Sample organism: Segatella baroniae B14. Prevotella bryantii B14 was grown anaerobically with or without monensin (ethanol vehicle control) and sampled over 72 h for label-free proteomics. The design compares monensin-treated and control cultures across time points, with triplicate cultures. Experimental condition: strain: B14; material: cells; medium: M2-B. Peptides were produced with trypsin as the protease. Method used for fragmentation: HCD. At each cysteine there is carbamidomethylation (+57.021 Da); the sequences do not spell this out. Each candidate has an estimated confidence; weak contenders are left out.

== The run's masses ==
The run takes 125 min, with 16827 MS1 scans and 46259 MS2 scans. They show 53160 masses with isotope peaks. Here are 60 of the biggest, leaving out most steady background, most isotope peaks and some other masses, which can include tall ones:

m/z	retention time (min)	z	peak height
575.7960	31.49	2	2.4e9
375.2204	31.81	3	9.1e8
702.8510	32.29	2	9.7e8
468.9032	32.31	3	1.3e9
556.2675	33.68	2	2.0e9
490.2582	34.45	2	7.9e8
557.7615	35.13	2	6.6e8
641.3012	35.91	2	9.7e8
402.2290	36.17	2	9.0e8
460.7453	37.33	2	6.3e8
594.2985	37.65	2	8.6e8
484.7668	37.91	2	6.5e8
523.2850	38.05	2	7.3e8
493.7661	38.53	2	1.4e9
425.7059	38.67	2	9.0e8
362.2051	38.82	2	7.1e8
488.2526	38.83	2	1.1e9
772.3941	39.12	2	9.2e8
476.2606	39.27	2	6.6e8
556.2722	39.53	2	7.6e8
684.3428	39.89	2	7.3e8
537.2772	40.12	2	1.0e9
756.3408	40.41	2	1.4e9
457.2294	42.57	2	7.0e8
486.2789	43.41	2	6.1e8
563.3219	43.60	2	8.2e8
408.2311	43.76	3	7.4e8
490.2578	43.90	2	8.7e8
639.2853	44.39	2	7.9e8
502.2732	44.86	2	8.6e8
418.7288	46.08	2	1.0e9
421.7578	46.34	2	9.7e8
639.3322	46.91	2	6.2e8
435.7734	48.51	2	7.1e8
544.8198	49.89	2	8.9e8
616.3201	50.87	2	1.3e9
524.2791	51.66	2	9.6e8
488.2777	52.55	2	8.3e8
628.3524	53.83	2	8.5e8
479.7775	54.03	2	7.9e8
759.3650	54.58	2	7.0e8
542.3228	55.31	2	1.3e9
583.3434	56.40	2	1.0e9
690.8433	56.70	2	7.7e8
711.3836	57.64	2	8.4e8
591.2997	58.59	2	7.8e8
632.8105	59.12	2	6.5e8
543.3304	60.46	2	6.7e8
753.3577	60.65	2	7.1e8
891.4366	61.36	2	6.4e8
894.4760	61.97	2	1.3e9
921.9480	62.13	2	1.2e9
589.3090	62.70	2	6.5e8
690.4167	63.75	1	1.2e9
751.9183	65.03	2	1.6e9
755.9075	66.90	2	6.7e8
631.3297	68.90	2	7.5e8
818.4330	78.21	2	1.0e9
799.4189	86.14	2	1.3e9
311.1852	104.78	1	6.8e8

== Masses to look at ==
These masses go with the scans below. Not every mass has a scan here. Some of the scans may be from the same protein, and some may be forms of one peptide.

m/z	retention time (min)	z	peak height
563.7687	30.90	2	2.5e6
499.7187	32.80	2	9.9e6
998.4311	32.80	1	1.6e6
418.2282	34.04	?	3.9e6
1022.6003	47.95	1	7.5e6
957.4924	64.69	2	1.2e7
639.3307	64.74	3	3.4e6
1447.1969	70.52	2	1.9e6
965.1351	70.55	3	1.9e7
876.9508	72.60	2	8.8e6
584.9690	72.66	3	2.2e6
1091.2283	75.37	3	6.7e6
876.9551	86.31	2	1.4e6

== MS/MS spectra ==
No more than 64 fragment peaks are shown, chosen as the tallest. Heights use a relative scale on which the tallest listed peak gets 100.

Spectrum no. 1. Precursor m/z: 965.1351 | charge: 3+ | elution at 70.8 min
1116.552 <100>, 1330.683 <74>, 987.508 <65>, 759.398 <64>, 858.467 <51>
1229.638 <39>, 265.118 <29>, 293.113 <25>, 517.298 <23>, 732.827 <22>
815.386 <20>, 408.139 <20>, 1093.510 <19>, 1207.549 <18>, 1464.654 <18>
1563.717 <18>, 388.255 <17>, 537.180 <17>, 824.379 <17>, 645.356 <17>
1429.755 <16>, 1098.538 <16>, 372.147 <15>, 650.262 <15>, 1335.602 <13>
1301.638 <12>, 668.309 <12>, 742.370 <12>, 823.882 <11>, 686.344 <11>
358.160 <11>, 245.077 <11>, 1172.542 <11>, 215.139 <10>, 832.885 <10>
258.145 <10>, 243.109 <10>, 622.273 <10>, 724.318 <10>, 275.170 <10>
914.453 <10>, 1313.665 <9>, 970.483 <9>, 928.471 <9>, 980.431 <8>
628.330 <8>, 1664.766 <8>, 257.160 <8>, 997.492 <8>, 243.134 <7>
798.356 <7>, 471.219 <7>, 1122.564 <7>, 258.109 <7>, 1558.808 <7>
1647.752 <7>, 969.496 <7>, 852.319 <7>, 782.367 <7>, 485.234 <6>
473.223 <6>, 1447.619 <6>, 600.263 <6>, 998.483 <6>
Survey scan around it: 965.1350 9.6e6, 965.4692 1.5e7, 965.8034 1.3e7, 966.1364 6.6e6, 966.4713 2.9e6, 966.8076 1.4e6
Likeliest peptide: YEDELSDKLNQEVTLEEVNQELQK
ID confidence: secure
Protein: Peptidase, M16 family (PBR_0432, D8DUF2, Segatella baroniae)
Peak labels:
1116.552 <100> = y9, 1330.683 <74> = y11, 987.508 <65> = y8, 759.398 <64> = y6, 858.467 <51> = y7
1229.638 <39> = y10, 265.118 <29> = a2, 293.113 <25> = b2, 517.298 <23> = y4, 732.827 <22> = b12(2+)
815.386 <20> = ?, 408.139 <20> = b3, 1093.510 <19> = b9, 1207.549 <18> = b10, 1464.654 <18> = b12
1563.717 <18> = b13, 388.255 <17> = y3, 537.180 <17> = b4, 824.379 <17> = b14-NH3(2+), 645.356 <17> = y5
1429.755 <16> = y12, 1098.538 <16> = y9-H2O, 372.147 <15> = ?, 650.262 <15> = b5, 1335.602 <13> = b11
1301.638 <12> = ?, 668.309 <12> = b11(2+), 742.370 <12> = y6-NH3, 823.882 <11> = b14-H2O(2+), 686.344 <11> = ?
358.160 <11> = DEL internal, 245.077 <11> = ED internal, 1172.542 <11> = ?, 215.139 <10> = TL internal, 832.885 <10> = b14(2+)
258.145 <10> = y2-NH3, 243.109 <10> = NQ internal, 622.273 <10> = a5, 724.318 <10> = b12-NH3(2+), 275.170 <10> = y2
914.453 <10> = ?, 1313.665 <9> = y11-NH3, 970.483 <9> = y8-NH3, 928.471 <9> = ?, 980.431 <8> = ?
628.330 <8> = y5-NH3, 1664.766 <8> = b14, 257.160 <8> = y2-H2O, 997.492 <8> = ?, 243.134 <7> = EL internal
798.356 <7> = ?, 471.219 <7> = NQEV internal, 1122.564 <7> = y19(2+), 258.109 <7> = QE internal, 1558.808 <7> = y13
1647.752 <7> = b14-NH3, 969.496 <7> = y8-H2O, 852.319 <7> = b7, 782.367 <7> = b13(2+), 485.234 <6> = LNQE internal
473.223 <6> = TLEE internal, 1447.619 <6> = b12-NH3, 600.263 <6> = ?, 998.483 <6> = ?

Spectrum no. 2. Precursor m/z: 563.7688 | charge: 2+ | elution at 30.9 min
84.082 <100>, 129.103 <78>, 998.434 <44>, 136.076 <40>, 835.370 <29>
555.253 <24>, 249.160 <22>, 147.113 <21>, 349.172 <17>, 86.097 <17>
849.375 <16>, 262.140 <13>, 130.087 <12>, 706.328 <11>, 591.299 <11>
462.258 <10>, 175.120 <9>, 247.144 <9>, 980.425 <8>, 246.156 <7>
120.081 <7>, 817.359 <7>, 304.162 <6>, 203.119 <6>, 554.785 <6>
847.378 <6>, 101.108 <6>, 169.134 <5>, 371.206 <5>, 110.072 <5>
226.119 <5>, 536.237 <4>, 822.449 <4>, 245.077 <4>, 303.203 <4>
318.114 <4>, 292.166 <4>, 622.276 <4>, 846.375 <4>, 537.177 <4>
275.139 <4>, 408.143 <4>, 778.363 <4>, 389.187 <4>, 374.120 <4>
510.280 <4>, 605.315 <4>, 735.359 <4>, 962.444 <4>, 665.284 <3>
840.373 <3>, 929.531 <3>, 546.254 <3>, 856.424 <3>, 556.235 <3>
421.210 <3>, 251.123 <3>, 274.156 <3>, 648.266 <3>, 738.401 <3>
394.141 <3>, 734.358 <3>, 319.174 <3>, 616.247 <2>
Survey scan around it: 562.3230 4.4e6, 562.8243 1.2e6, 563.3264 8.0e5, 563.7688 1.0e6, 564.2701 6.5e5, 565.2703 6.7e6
Likeliest peptide: KYEDELSDK
ID confidence: secure
Protein: Peptidase, M16 family (PBR_0432, D8DUF2, Segatella baroniae)
Peak labels:
84.082 <100> = immonium K-NH3, 129.103 <78> = y1-H2O, 998.434 <44> = y8, 136.076 <40> = immonium Y, 835.370 <29> = y7
555.253 <24> = p-NH3(2+), 249.160 <22> = ?, 147.113 <21> = y1, 349.172 <17> = y3, 86.097 <17> = immonium L/I
849.375 <16> = ?, 262.140 <13> = y2, 130.087 <12> = y1-NH3, 706.328 <11> = y6, 591.299 <11> = y5
462.258 <10> = y4, 175.120 <9> = ?, 247.144 <9> = ?, 980.425 <8> = b8, 246.156 <7> = ?
120.081 <7> = ?, 817.359 <7> = y7-H2O, 304.162 <6> = ?, 203.119 <6> = ?, 554.785 <6> = ?
847.378 <6> = b7-H2O, 101.108 <6> = a1, 169.134 <5> = ?, 371.206 <5> = ?, 110.072 <5> = ?
226.119 <5> = ?, 536.237 <4> = b4, 822.449 <4> = ?, 245.077 <4> = ED internal, 303.203 <4> = ?
318.114 <4> = ?, 292.166 <4> = b2, 622.276 <4> = ?, 846.375 <4> = ?, 537.177 <4> = ?
275.139 <4> = b2-NH3, 408.143 <4> = YED internal, 778.363 <4> = b6, 389.187 <4> = ?, 374.120 <4> = EDE internal
510.280 <4> = ?, 605.315 <4> = ?, 735.359 <4> = ?, 962.444 <4> = ?, 665.284 <3> = b5
840.373 <3> = ?, 929.531 <3> = ?, 546.254 <3> = ?, 856.424 <3> = ?, 556.235 <3> = ?
421.210 <3> = b3, 251.123 <3> = ?, 274.156 <3> = b2-H2O, 648.266 <3> = ?, 738.401 <3> = ?
394.141 <3> = ?, 734.358 <3> = ?, 319.174 <3> = ?, 616.247 <2> = ?

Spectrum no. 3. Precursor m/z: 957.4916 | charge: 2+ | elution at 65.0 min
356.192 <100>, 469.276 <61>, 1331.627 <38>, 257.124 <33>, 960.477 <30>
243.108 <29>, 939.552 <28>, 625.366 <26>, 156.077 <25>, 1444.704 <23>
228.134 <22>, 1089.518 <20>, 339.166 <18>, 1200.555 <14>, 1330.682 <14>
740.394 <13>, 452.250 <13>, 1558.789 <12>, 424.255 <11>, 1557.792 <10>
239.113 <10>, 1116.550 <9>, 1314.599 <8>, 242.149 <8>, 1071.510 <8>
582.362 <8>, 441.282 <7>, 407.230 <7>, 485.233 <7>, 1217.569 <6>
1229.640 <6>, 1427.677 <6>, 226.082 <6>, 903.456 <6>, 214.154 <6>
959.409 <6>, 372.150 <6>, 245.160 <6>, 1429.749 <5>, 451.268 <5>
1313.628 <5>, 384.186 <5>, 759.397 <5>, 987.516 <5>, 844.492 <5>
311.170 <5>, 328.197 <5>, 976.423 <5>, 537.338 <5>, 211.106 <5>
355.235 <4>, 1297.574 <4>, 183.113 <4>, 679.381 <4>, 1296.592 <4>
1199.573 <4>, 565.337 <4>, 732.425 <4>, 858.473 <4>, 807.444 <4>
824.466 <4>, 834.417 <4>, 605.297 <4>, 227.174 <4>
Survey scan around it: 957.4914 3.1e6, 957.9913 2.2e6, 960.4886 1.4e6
Relative to scan 1, this peptide measures about 979.41 Da lighter. Recurring here: scan 1's y6, y7, y8, y9, y10, y11, y12 and y13. Shifted by that mass: scan 1's b10 to 228.134 (b2 here), b11 to 356.192 (b3 here), b12 to 485.233 (b4 here).
Likeliest peptide: LNQEVTLEEVNQELQK
ID confidence: secure
Protein: Peptidase, M16 family (PBR_0432, D8DUF2, Segatella baroniae)
Peak labels:
356.192 <100> = b3, 469.276 <61> = ?, 1331.627 <38> = ?, 257.124 <33> = ?, 960.477 <30> = ?
243.108 <29> = ?, 939.552 <28> = ?, 625.366 <26> = ?, 156.077 <25> = ?, 1444.704 <23> = ?
228.134 <22> = b2, 1089.518 <20> = ?, 339.166 <18> = b3-NH3, 1200.555 <14> = ?, 1330.682 <14> = y11
740.394 <13> = ?, 452.250 <13> = ?, 1558.789 <12> = y13, 424.255 <11> = ?, 1557.792 <10> = ?
239.113 <10> = ?, 1116.550 <9> = y9, 1314.599 <8> = ?, 242.149 <8> = ?, 1071.510 <8> = ?
582.362 <8> = ?, 441.282 <7> = ?, 407.230 <7> = ?, 485.233 <7> = b4, 1217.569 <6> = ?
1229.640 <6> = y10, 1427.677 <6> = ?, 226.082 <6> = ?, 903.456 <6> = ?, 214.154 <6> = ?
959.409 <6> = ?, 372.150 <6> = NQE internal, 245.160 <6> = ?, 1429.749 <5> = y12, 451.268 <5> = ?
1313.628 <5> = ?, 384.186 <5> = ?, 759.397 <5> = y6, 987.516 <5> = y8, 844.492 <5> = ?
311.170 <5> = ?, 328.197 <5> = a3, 976.423 <5> = ?, 537.338 <5> = ?, 211.106 <5> = b2-NH3
355.235 <4> = ?, 1297.574 <4> = ?, 183.113 <4> = ?, 679.381 <4> = ?, 1296.592 <4> = ?
1199.573 <4> = ?, 565.337 <4> = ?, 732.425 <4> = ?, 858.473 <4> = y7, 807.444 <4> = ?
824.466 <4> = ?, 834.417 <4> = ?, 605.297 <4> = ?, 227.174 <4> = ?

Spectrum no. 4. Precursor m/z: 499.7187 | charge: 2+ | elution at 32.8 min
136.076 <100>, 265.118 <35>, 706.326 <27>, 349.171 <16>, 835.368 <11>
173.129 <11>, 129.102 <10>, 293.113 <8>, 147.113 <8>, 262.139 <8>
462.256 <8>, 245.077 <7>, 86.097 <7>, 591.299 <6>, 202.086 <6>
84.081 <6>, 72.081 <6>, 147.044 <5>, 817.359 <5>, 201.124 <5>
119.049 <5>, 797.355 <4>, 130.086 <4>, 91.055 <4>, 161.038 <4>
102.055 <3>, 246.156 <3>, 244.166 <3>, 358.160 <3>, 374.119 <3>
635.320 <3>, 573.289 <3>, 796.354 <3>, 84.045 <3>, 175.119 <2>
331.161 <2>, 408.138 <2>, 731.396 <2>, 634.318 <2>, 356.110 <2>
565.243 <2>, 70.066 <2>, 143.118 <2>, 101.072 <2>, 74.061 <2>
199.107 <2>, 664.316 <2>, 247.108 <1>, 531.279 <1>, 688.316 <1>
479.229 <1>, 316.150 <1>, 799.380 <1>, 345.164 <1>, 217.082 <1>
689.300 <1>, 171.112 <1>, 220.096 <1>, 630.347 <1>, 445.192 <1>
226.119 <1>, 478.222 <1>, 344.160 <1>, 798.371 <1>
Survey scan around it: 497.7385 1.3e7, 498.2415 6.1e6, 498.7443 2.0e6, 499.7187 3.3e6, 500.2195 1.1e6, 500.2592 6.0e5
Relative to scan 2, the neutral mass is about 128.10 Da lighter. Recurring here: that scan's y1, y2, y3, y4, y5, y6 and y7. Moved by the same mass: scan 2's b3 to 293.113 (b2 here), b4 to 408.138 (b3 here).
Likeliest peptide: YEDELSDK
ID confidence: secure
Protein: Peptidase, M16 family (PBR_0432, D8DUF2, Segatella baroniae)
Peak labels:
136.076 <100> = immonium Y, 265.118 <35> = a2, 706.326 <27> = y6, 349.171 <16> = y3, 835.368 <11> = y7
173.129 <11> = LS-CO internal, 129.102 <10> = y1-H2O, 293.113 <8> = b2, 147.113 <8> = y1, 262.139 <8> = y2
462.256 <8> = y4, 245.077 <7> = ED internal, 86.097 <7> = immonium L/I, 591.299 <6> = y5, 202.086 <6> = ?
84.081 <6> = immonium K-NH3, 72.081 <6> = ?, 147.044 <5> = ?, 817.359 <5> = y7-H2O, 201.124 <5> = LS internal
119.049 <5> = ?, 797.355 <4> = ?, 130.086 <4> = y1-NH3, 91.055 <4> = ?, 161.038 <4> = ?
102.055 <3> = immonium E, 246.156 <3> = ?, 244.166 <3> = ?, 358.160 <3> = DEL internal, 374.119 <3> = EDE internal
635.320 <3> = ?, 573.289 <3> = y5-H2O, 796.354 <3> = ?, 84.045 <3> = immonium E-H2O, 175.119 <2> = ?
331.161 <2> = y3-H2O, 408.138 <2> = b3, 731.396 <2> = ?, 634.318 <2> = ?, 356.110 <2> = EDE-H2O internal
565.243 <2> = ?, 70.066 <2> = ?, 143.118 <2> = ?, 101.072 <2> = ?, 74.061 <2> = ?
199.107 <2> = ?, 664.316 <2> = ?, 247.108 <1> = ?, 531.279 <1> = ?, 688.316 <1> = y6-H2O
479.229 <1> = ?, 316.150 <1> = LSD internal, 799.380 <1> = ?, 345.164 <1> = ?, 217.082 <1> = ED-CO internal
689.300 <1> = y6-NH3, 171.112 <1> = ?, 220.096 <1> = ?, 630.347 <1> = ?, 445.192 <1> = DELS internal
226.119 <1> = ?, 478.222 <1> = ?, 344.160 <1> = ?, 798.371 <1> = ?

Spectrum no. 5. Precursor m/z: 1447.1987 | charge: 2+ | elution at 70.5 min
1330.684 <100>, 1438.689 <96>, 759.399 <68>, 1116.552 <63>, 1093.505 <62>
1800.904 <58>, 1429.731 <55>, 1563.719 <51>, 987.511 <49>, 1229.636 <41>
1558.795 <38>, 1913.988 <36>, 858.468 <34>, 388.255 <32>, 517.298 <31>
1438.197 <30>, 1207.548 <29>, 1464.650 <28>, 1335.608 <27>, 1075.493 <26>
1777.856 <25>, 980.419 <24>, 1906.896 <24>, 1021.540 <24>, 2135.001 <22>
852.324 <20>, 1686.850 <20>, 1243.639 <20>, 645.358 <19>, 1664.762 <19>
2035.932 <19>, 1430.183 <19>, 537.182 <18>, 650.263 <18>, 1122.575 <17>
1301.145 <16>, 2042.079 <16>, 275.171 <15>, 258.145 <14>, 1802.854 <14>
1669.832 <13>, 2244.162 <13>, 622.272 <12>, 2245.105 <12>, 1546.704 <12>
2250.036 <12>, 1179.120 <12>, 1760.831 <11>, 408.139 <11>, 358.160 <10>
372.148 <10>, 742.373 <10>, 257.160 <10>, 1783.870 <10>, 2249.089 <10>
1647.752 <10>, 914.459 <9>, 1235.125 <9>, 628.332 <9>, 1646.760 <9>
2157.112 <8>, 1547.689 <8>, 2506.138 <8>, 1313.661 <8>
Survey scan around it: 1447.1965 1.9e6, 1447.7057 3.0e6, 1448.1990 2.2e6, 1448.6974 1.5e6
Same neutral mass as scan 1, in a different charge state and at about the same time. Shared peaks include that scan's y6, y7, y8, y9, y10, y11, y13 and y19(2+).
Likeliest peptide: YEDELSDKLNQEVTLEEVNQELQK
ID confidence: secure
Protein: Peptidase, M16 family (PBR_0432, D8DUF2, Segatella baroniae)
Peak labels:
1330.684 <100> = y11, 1438.689 <96> = p-NH3(2+), 759.399 <68> = y6, 1116.552 <63> = y9, 1093.505 <62> = b9
1800.904 <58> = y15, 1429.731 <55> = ?, 1563.719 <51> = b13, 987.511 <49> = y8, 1229.636 <41> = y10
1558.795 <38> = y13, 1913.988 <36> = y16, 858.468 <34> = y7, 388.255 <32> = y3, 517.298 <31> = y4
1438.197 <30> = p-H2O(2+), 1207.548 <29> = b10, 1464.650 <28> = b12, 1335.608 <27> = b11, 1075.493 <26> = b9-H2O
1777.856 <25> = b15, 980.419 <24> = b8, 1906.896 <24> = b16, 1021.540 <24> = y17(2+), 2135.001 <22> = b18
852.324 <20> = b7, 1686.850 <20> = y14, 1243.639 <20> = y21(2+), 645.358 <19> = y5, 1664.762 <19> = b14
2035.932 <19> = b17, 1430.183 <19> = ?, 537.182 <18> = b4, 650.263 <18> = b5, 1122.575 <17> = y19(2+)
1301.145 <16> = y22(2+), 2042.079 <16> = y17, 275.171 <15> = y2, 258.145 <14> = y2-NH3, 1802.854 <14> = ?
1669.832 <13> = y14-NH3, 2244.162 <13> = ?, 622.272 <12> = a5, 2245.105 <12> = ?, 1546.704 <12> = b13-NH3
2250.036 <12> = ?, 1179.120 <12> = y20(2+), 1760.831 <11> = b15-NH3, 408.139 <11> = b3, 358.160 <10> = DEL internal
372.148 <10> = ?, 742.373 <10> = y6-NH3, 257.160 <10> = y2-H2O, 1783.870 <10> = y15-NH3, 2249.089 <10> = ?
1647.752 <10> = b14-NH3, 914.459 <9> = ?, 1235.125 <9> = y21-NH3(2+), 628.332 <9> = y5-NH3, 1646.760 <9> = b14-H2O
2157.112 <8> = y18, 1547.689 <8> = ?, 2506.138 <8> = b21, 1313.661 <8> = y11-NH3

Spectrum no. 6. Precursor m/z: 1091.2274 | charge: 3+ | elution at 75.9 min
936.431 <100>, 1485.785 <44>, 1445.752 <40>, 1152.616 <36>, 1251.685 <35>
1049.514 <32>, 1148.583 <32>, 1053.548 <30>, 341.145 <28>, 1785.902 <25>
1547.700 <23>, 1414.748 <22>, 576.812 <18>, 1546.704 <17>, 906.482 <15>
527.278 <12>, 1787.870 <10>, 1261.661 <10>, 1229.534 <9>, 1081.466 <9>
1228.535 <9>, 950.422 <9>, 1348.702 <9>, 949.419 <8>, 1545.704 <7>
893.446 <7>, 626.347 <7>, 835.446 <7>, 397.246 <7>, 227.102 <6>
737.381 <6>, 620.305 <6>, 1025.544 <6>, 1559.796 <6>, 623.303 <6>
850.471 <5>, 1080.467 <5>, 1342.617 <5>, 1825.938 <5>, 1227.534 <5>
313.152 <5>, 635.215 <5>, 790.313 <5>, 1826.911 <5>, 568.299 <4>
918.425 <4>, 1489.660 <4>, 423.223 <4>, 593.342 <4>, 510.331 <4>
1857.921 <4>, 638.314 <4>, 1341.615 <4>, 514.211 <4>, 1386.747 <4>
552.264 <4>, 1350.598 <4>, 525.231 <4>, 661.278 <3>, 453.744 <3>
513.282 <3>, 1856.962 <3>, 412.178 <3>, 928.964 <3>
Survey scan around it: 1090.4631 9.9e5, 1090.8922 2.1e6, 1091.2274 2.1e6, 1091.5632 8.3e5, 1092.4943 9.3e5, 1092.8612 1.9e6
Likeliest peptide: LITHQNQAFVVYAPENPSIVIPSEAEFEK picked at isotope +1
ID confidence: secure
Protein: Peptidase, M16 family (PBR_0432, D8DUF2, Segatella baroniae)
Peak labels:
936.431 <100> = y8, 1485.785 <44> = b13, 1445.752 <40> = y13, 1152.616 <36> = b10, 1251.685 <35> = b11
1049.514 <32> = y9, 1148.583 <32> = y10, 1053.548 <30> = b9, 341.145 <28> = PEN internal, 1785.902 <25> = y16
1547.700 <23> = ?, 1414.748 <22> = b12, 576.812 <18> = b10(2+), 1546.704 <17> = ?, 906.482 <15> = b8
527.278 <12> = b9(2+), 1787.870 <10> = ?, 1261.661 <10> = y11, 1229.534 <9> = ?, 1081.466 <9> = ?
1228.535 <9> = ?, 950.422 <9> = ?, 1348.702 <9> = y12, 949.419 <8> = ?, 1545.704 <7> = ?
893.446 <7> = y16(2+), 626.347 <7> = b11(2+), 835.446 <7> = b7, 397.246 <7> = PSIV internal, 227.102 <6> = PE internal
737.381 <6> = ?, 620.305 <6> = ?, 1025.544 <6> = ?, 1559.796 <6> = y14, 623.303 <6> = y5
850.471 <5> = ?, 1080.467 <5> = ?, 1342.617 <5> = ?, 1825.938 <5> = b16, 1227.534 <5> = ?
313.152 <5> = ?, 635.215 <5> = ?, 790.313 <5> = ?, 1826.911 <5> = ?, 568.299 <4> = b10-NH3(2+)
918.425 <4> = y8-H2O, 1489.660 <4> = ?, 423.223 <4> = y3, 593.342 <4> = b5, 510.331 <4> = PSIVI internal
1857.921 <4> = ?, 638.314 <4> = PENPSI internal, 1341.615 <4> = ?, 514.211 <4> = PSEAE internal, 1386.747 <4> = a12
552.264 <4> = y4, 1350.598 <4> = ?, 525.231 <4> = PENPS internal, 661.278 <3> = ?, 453.744 <3> = b8(2+)
513.282 <3> = ?, 1856.962 <3> = ?, 412.178 <3> = ?, 928.964 <3> = y17(2+)

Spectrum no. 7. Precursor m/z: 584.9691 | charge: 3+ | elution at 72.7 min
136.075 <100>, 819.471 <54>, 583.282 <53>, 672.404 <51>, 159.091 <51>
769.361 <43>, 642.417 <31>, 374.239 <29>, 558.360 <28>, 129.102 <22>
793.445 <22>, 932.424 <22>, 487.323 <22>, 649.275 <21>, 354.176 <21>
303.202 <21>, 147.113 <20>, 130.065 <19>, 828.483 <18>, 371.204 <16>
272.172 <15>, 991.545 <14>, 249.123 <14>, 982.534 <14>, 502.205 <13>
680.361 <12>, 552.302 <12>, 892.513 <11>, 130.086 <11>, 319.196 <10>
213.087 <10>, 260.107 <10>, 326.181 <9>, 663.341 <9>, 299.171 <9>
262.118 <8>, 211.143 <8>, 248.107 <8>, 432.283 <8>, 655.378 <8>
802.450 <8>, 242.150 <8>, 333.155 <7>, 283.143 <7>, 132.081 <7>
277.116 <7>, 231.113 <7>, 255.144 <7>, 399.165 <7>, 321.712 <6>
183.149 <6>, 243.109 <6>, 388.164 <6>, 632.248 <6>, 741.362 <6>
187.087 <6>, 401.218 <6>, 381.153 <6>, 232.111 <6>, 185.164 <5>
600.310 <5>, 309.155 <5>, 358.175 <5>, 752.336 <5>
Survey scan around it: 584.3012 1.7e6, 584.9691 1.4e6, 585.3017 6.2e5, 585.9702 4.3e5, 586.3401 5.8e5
Likeliest peptide: CVQNFLYGEPLITAK
ID confidence: secure
Protein: Peptidase, M16 family (PBR_0432, D8DUF2, Segatella baroniae)
Peak labels:
136.075 <100> = immonium Y, 819.471 <54> = ?, 583.282 <53> = ?, 672.404 <51> = ?, 159.091 <51> = ?
769.361 <43> = ?, 642.417 <31> = y6, 374.239 <29> = ?, 558.360 <28> = ?, 129.102 <22> = y1-H2O
793.445 <22> = ?, 932.424 <22> = ?, 487.323 <22> = ?, 649.275 <21> = b5, 354.176 <21> = ?
303.202 <21> = ?, 147.113 <20> = y1, 130.065 <19> = ?, 828.483 <18> = y8, 371.204 <16> = ?
272.172 <15> = ?, 991.545 <14> = y9, 249.123 <14> = ?, 982.534 <14> = ?, 502.205 <13> = b4
680.361 <12> = ?, 552.302 <12> = ?, 892.513 <11> = ?, 130.086 <11> = y1-NH3, 319.196 <10> = y3
213.087 <10> = ?, 260.107 <10> = b2, 326.181 <9> = ?, 663.341 <9> = ?, 299.171 <9> = ?
262.118 <8> = ?, 211.143 <8> = ?, 248.107 <8> = ?, 432.283 <8> = y4, 655.378 <8> = ?
802.450 <8> = ?, 242.150 <8> = ?, 333.155 <7> = ?, 283.143 <7> = ?, 132.081 <7> = ?
277.116 <7> = ?, 231.113 <7> = ?, 255.144 <7> = ?, 399.165 <7> = ?, 321.712 <6> = y6(2+)
183.149 <6> = ?, 243.109 <6> = ?, 388.164 <6> = b3, 632.248 <6> = b5-NH3, 741.362 <6> = ?
187.087 <6> = ?, 401.218 <6> = ?, 381.153 <6> = ?, 232.111 <6> = a2, 185.164 <5> = ?
600.310 <5> = ?, 309.155 <5> = ?, 358.175 <5> = ?, 752.336 <5> = ?
Apparently also in the isolation window: KAGNPDWYFNALAGVK (3+), giving y3 303.202, b4 371.204, y4 374.239, y5 487.323, y6 558.360, b6 583.282, y7 672.404, b7 769.361, y8 819.471, b8 932.424, y9 982.534

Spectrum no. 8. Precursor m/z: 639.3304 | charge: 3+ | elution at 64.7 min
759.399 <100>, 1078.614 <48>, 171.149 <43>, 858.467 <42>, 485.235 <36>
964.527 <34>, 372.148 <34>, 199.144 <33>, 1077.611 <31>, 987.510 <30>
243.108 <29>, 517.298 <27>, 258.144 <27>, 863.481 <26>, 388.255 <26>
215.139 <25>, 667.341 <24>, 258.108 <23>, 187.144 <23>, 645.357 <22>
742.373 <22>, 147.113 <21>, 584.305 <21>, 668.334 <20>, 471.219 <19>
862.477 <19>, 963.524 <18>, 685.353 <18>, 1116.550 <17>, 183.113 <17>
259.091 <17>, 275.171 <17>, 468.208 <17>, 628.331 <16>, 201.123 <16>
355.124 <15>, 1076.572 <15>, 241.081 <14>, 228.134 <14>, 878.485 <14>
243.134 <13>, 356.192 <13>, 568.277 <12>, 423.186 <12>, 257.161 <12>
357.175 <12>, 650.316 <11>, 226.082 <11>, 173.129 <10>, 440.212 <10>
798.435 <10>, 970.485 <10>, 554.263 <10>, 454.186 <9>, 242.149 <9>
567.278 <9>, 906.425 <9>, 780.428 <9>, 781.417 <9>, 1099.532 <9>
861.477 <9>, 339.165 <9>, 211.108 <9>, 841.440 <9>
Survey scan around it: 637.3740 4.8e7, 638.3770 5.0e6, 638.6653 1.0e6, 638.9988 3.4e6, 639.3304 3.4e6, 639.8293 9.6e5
Likeliest peptide: LNQEVTLEEVNQELQK picked at isotope +2
ID confidence: secure
Protein: Peptidase, M16 family (PBR_0432, D8DUF2, Segatella baroniae)
Peak labels:
759.399 <100> = y6, 1078.614 <48> = ?, 171.149 <43> = ?, 858.467 <42> = y7, 485.235 <36> = b4
964.527 <34> = ?, 372.148 <34> = NQE internal, 199.144 <33> = ?, 1077.611 <31> = ?, 987.510 <30> = y8
243.108 <29> = NQ internal, 517.298 <27> = y4, 258.144 <27> = y2-NH3, 863.481 <26> = ?, 388.255 <26> = y3
215.139 <25> = TL internal, 667.341 <24> = b6-H2O, 258.108 <23> = QE internal, 187.144 <23> = TL-CO internal, 645.357 <22> = y5
742.373 <22> = y6-NH3, 147.113 <21> = y1, 584.305 <21> = b5, 668.334 <20> = ?, 471.219 <19> = NQEV internal
862.477 <19> = ?, 963.524 <18> = ?, 685.353 <18> = b6, 1116.550 <17> = y9, 183.113 <17> = VT-H2O internal
259.091 <17> = EE internal, 275.171 <17> = y2, 468.208 <17> = b4-NH3, 628.331 <16> = y5-NH3, 201.123 <16> = VT internal
355.124 <15> = ?, 1076.572 <15> = ?, 241.081 <14> = EE-H2O internal, 228.134 <14> = b2, 878.485 <14> = ?
243.134 <13> = LE internal, 356.192 <13> = b3, 568.277 <12> = b5-NH3 M+1, 423.186 <12> = ?, 257.161 <12> = y2-H2O
357.175 <12> = QEV internal, 650.316 <11> = ?, 226.082 <11> = ?, 173.129 <10> = VT-CO internal, 440.212 <10> = ?
798.435 <10> = b7, 970.485 <10> = y8-NH3, 554.263 <10> = ?, 454.186 <9> = ?, 242.149 <9> = LQ internal
567.278 <9> = b5-NH3, 906.425 <9> = ?, 780.428 <9> = b7-H2O, 781.417 <9> = ?, 1099.532 <9> = y9-NH3
861.477 <9> = ?, 339.165 <9> = b3-NH3, 211.108 <9> = b2-NH3, 841.440 <9> = y7-NH3

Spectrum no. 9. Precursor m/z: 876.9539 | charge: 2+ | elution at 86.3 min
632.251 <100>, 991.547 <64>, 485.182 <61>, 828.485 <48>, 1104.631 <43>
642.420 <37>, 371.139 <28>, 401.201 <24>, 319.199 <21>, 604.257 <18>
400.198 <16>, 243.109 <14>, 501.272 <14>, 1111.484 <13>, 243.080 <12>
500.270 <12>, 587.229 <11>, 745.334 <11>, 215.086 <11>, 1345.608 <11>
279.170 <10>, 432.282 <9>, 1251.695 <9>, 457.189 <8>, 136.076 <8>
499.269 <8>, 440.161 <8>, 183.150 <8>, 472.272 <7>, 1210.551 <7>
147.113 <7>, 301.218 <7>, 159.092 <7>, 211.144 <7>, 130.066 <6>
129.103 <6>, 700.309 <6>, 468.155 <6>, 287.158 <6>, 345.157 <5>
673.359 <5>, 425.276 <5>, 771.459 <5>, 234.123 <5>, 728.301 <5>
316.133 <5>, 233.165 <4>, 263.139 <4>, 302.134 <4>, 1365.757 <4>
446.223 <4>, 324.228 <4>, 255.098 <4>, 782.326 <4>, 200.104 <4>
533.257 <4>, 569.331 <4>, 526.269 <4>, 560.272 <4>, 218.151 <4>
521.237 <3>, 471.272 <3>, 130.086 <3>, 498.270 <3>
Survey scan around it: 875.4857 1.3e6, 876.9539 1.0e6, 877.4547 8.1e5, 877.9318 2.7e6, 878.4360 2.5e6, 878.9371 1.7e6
The same neutral mass as scan 7, in a different charge state, but 14 min later. Shared peaks include scan 7's y1, y3, y4, y6, y8 and y9.
Likeliest peptide: CVQNFLYGEPLITAK
ID confidence: secure
Protein: Peptidase, M16 family (PBR_0432, D8DUF2, Segatella baroniae)
Peak labels:
632.251 <100> = b5-NH3, 991.547 <64> = y9, 485.182 <61> = b4-NH3, 828.485 <48> = y8, 1104.631 <43> = y10
642.420 <37> = y6, 371.139 <28> = b3-NH3, 401.201 <24> = ?, 319.199 <21> = y3, 604.257 <18> = ?
400.198 <16> = ?, 243.109 <14> = QN internal, 501.272 <14> = ?, 1111.484 <13> = b9, 243.080 <12> = ?
500.270 <12> = ?, 587.229 <11> = ?, 745.334 <11> = b6-NH3, 215.086 <11> = ?, 1345.608 <11> = ?
279.170 <10> = ?, 432.282 <9> = y4, 1251.695 <9> = y11, 457.189 <8> = ?, 136.076 <8> = immonium Y
499.269 <8> = ?, 440.161 <8> = ?, 183.150 <8> = PL-CO internal, 472.272 <7> = ?, 1210.551 <7> = ?
147.113 <7> = y1, 301.218 <7> = ?, 159.092 <7> = ?, 211.144 <7> = PL internal, 130.066 <6> = ?
129.103 <6> = y1-H2O, 700.309 <6> = ?, 468.155 <6> = ?, 287.158 <6> = ?, 345.157 <5> = ?
673.359 <5> = ?, 425.276 <5> = PLIT internal, 771.459 <5> = y7, 234.123 <5> = ?, 728.301 <5> = ?
316.133 <5> = ?, 233.165 <4> = ?, 263.139 <4> = ?, 302.134 <4> = ?, 1365.757 <4> = ?
446.223 <4> = ?, 324.228 <4> = PLI internal, 255.098 <4> = ?, 782.326 <4> = ?, 200.104 <4> = ?
533.257 <4> = ?, 569.331 <4> = ?, 526.269 <4> = ?, 560.272 <4> = ?, 218.151 <4> = y2
521.237 <3> = ?, 471.272 <3> = ?, 130.086 <3> = y1-NH3, 498.270 <3> = ?

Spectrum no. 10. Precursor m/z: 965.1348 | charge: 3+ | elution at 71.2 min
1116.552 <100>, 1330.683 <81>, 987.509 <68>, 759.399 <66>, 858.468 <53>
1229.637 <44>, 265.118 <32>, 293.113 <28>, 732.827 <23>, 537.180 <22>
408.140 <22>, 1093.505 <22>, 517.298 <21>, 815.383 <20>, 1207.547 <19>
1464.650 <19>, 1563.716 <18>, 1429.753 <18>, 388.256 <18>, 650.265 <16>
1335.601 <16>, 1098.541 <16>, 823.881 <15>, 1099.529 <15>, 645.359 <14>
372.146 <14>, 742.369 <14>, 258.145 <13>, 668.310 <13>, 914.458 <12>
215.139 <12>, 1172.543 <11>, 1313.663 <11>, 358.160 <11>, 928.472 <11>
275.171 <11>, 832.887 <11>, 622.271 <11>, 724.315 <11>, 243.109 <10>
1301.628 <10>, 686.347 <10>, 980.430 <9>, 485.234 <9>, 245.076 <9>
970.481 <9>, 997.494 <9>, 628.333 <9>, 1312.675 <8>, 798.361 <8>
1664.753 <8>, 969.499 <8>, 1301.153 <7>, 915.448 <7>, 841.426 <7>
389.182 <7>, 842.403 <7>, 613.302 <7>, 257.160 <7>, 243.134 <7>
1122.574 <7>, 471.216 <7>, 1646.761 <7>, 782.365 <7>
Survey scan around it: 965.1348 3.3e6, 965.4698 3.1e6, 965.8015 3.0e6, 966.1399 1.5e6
The same neutral mass as scan 5, at another charge. The peaks in common include that scan's y6, y7, y8, y9, y10, y11, y19(2+) and y22(2+).
Likeliest peptide: YEDELSDKLNQEVTLEEVNQELQK
ID confidence: secure
Protein: Peptidase, M16 family (PBR_0432, D8DUF2, Segatella baroniae)
Peak labels:
1116.552 <100> = y9, 1330.683 <81> = y11, 987.509 <68> = y8, 759.399 <66> = y6, 858.468 <53> = y7
1229.637 <44> = y10, 265.118 <32> = a2, 293.113 <28> = b2, 732.827 <23> = b12(2+), 537.180 <22> = b4
408.140 <22> = b3, 1093.505 <22> = b9, 517.298 <21> = y4, 815.383 <20> = ?, 1207.547 <19> = b10
1464.650 <19> = b12, 1563.716 <18> = b13, 1429.753 <18> = y12, 388.256 <18> = y3, 650.265 <16> = b5
1335.601 <16> = b11, 1098.541 <16> = y9-H2O, 823.881 <15> = b14-H2O(2+), 1099.529 <15> = y9-NH3, 645.359 <14> = y5
372.146 <14> = ?, 742.369 <14> = y6-NH3, 258.145 <13> = y2-NH3, 668.310 <13> = b11(2+), 914.458 <12> = ?
215.139 <12> = TL internal, 1172.543 <11> = ?, 1313.663 <11> = y11-NH3, 358.160 <11> = DEL internal, 928.472 <11> = ?
275.171 <11> = y2, 832.887 <11> = b14(2+), 622.271 <11> = a5, 724.315 <11> = b12-NH3(2+), 243.109 <10> = NQ internal
1301.628 <10> = ?, 686.347 <10> = ?, 980.430 <9> = ?, 485.234 <9> = LNQE internal, 245.076 <9> = ED internal
970.481 <9> = y8-NH3, 997.494 <9> = ?, 628.333 <9> = y5-NH3, 1312.675 <8> = y11-H2O, 798.361 <8> = ?
1664.753 <8> = b14, 969.499 <8> = y8-H2O, 1301.153 <7> = y22(2+), 915.448 <7> = ?, 841.426 <7> = ?
389.182 <7> = ?, 842.403 <7> = ?, 613.302 <7> = ?, 257.160 <7> = y2-H2O, 243.134 <7> = EL internal
1122.574 <7> = y19(2+), 471.216 <7> = NQEV internal, 1646.761 <7> = b14-H2O, 782.365 <7> = b13(2+)

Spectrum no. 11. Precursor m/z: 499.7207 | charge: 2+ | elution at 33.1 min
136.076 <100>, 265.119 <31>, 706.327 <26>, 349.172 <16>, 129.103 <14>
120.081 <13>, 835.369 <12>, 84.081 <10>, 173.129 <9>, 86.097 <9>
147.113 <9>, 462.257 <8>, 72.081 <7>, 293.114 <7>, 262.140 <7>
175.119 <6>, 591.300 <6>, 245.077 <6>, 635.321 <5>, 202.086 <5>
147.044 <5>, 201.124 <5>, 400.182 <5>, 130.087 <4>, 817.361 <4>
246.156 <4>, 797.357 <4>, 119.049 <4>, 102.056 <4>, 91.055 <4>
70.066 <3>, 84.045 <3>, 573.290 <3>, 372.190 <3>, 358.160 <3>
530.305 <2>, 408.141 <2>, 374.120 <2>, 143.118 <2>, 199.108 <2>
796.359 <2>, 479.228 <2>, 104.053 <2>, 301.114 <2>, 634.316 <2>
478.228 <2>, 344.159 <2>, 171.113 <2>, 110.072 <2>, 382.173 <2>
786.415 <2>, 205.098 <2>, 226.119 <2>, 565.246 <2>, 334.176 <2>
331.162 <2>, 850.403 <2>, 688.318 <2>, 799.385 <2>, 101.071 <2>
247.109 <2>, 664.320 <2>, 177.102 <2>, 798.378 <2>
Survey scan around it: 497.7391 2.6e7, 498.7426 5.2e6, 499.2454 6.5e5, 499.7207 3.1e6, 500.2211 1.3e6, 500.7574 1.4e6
The same precursor as scan 4 and at about the same time. Shared peaks include that scan's b3, y1, y2, y3, y4, y5, y6 and y7.
Likeliest peptide: YEDELSDK
ID confidence: secure
Protein: Peptidase, M16 family (PBR_0432, D8DUF2, Segatella baroniae)
Peak labels:
136.076 <100> = immonium Y, 265.119 <31> = a2, 706.327 <26> = y6, 349.172 <16> = y3, 129.103 <14> = y1-H2O
120.081 <13> = ?, 835.369 <12> = y7, 84.081 <10> = immonium K-NH3, 173.129 <9> = LS-CO internal, 86.097 <9> = immonium L/I
147.113 <9> = y1, 462.257 <8> = y4, 72.081 <7> = ?, 293.114 <7> = b2, 262.140 <7> = y2
175.119 <6> = ?, 591.300 <6> = y5, 245.077 <6> = ED internal, 635.321 <5> = ?, 202.086 <5> = ?
147.044 <5> = ?, 201.124 <5> = LS internal, 400.182 <5> = ?, 130.087 <4> = y1-NH3, 817.361 <4> = y7-H2O
246.156 <4> = ?, 797.357 <4> = ?, 119.049 <4> = ?, 102.056 <4> = immonium E, 91.055 <4> = ?
70.066 <3> = ?, 84.045 <3> = immonium E-H2O, 573.290 <3> = y5-H2O, 372.190 <3> = ?, 358.160 <3> = DEL internal
530.305 <2> = ?, 408.141 <2> = b3, 374.120 <2> = EDE internal, 143.118 <2> = ?, 199.108 <2> = ?
796.359 <2> = ?, 479.228 <2> = ?, 104.053 <2> = ?, 301.114 <2> = ?, 634.316 <2> = ?
478.228 <2> = ?, 344.159 <2> = ?, 171.113 <2> = ?, 110.072 <2> = ?, 382.173 <2> = ?
786.415 <2> = ?, 205.098 <2> = ?, 226.119 <2> = ?, 565.246 <2> = ?, 334.176 <2> = ?
331.162 <2> = y3-H2O, 850.403 <2> = ?, 688.318 <2> = y6-H2O, 799.385 <2> = ?, 101.071 <2> = ?
247.109 <2> = ?, 664.320 <2> = ?, 177.102 <2> = ?, 798.378 <2> = ?

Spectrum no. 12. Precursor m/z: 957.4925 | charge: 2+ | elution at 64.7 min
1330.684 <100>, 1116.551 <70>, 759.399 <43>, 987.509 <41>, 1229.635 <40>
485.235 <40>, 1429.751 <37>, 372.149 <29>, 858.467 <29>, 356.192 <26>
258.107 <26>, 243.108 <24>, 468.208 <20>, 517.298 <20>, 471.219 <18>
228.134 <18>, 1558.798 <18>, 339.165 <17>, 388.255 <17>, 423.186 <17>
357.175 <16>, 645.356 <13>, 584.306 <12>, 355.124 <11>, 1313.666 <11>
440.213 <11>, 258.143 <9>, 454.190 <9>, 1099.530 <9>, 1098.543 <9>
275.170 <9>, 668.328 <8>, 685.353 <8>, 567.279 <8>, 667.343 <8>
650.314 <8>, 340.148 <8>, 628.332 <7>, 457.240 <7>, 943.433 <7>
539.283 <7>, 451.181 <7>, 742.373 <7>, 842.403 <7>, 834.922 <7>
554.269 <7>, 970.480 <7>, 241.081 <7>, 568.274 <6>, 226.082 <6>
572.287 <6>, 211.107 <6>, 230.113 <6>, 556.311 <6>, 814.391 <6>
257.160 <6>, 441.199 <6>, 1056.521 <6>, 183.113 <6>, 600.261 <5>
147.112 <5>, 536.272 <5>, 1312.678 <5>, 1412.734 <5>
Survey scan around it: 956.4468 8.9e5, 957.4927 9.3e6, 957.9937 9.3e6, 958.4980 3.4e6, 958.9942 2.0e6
Same precursor as scan 3 and at about the same time. Recurring here: that scan's y6, y7, y8, y9, y10, y11, y12 and y13.
Likeliest peptide: LNQEVTLEEVNQELQK
ID confidence: secure
Protein: Peptidase, M16 family (PBR_0432, D8DUF2, Segatella baroniae)
Peak labels:
1330.684 <100> = y11, 1116.551 <70> = y9, 759.399 <43> = y6, 987.509 <41> = y8, 1229.635 <40> = y10
485.235 <40> = b4, 1429.751 <37> = y12, 372.149 <29> = NQE internal, 858.467 <29> = y7, 356.192 <26> = b3
258.107 <26> = QE internal, 243.108 <24> = NQ internal, 468.208 <20> = b4-NH3, 517.298 <20> = y4, 471.219 <18> = NQEV internal
228.134 <18> = b2, 1558.798 <18> = y13, 339.165 <17> = b3-NH3, 388.255 <17> = y3, 423.186 <17> = ?
357.175 <16> = QEV internal, 645.356 <13> = y5, 584.306 <12> = b5, 355.124 <11> = ?, 1313.666 <11> = y11-NH3
440.213 <11> = ?, 258.143 <9> = y2-NH3, 454.190 <9> = ?, 1099.530 <9> = y9-NH3, 1098.543 <9> = y9-H2O
275.170 <9> = y2, 668.328 <8> = b6-NH3, 685.353 <8> = b6, 567.279 <8> = b5-NH3, 667.343 <8> = b6-H2O
650.314 <8> = ?, 340.148 <8> = ?, 628.332 <7> = y5-NH3, 457.240 <7> = a4, 943.433 <7> = ?
539.283 <7> = ?, 451.181 <7> = ?, 742.373 <7> = y6-NH3, 842.403 <7> = ?, 834.922 <7> = y14-H2O(2+)
554.269 <7> = ?, 970.480 <7> = y8-NH3, 241.081 <7> = ?, 568.274 <6> = ?, 226.082 <6> = ?
572.287 <6> = ?, 211.107 <6> = b2-NH3, 230.113 <6> = QE-CO internal, 556.311 <6> = a5, 814.391 <6> = ?
257.160 <6> = y2-H2O, 441.199 <6> = ?, 1056.521 <6> = b9, 183.113 <6> = ?, 600.261 <5> = ?
147.112 <5> = y1, 536.272 <5> = ?, 1312.678 <5> = y11-H2O, 1412.734 <5> = y12-NH3

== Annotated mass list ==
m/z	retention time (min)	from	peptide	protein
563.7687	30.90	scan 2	KYEDELSDK	Peptidase, M16 family (D8DUF2)
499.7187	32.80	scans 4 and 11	YEDELSDK	Peptidase, M16 family (D8DUF2)
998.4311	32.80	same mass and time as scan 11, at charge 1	YEDELSDK	Peptidase, M16 family (D8DUF2)
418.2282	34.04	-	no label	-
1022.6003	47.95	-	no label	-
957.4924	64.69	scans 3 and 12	LNQEVTLEEVNQELQK	Peptidase, M16 family (D8DUF2)
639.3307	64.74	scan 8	LNQEVTLEEVNQELQK picked at isotope +2	Peptidase, M16 family (D8DUF2)
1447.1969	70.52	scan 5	YEDELSDKLNQEVTLEEVNQELQK	Peptidase, M16 family (D8DUF2)
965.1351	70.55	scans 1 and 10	YEDELSDKLNQEVTLEEVNQELQK	Peptidase, M16 family (D8DUF2)
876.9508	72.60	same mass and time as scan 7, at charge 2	CVQNFLYGEPLITAK	Peptidase, M16 family (D8DUF2)
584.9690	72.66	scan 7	CVQNFLYGEPLITAK	Peptidase, M16 family (D8DUF2)
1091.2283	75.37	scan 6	LITHQNQAFVVYAPENPSIVIPSEAEFEK picked at isotope +1	Peptidase, M16 family (D8DUF2)
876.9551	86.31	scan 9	CVQNFLYGEPLITAK	Peptidase, M16 family (D8DUF2)

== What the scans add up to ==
- Scans 1, 2, 3, 4, 5, 6, 7, 8, 9, 10, 11 and 12: 6 peptides of Peptidase, M16 family (PBR_0432, D8DUF2, Segatella baroniae). These scans cover residues 412-479 of its 940 residues.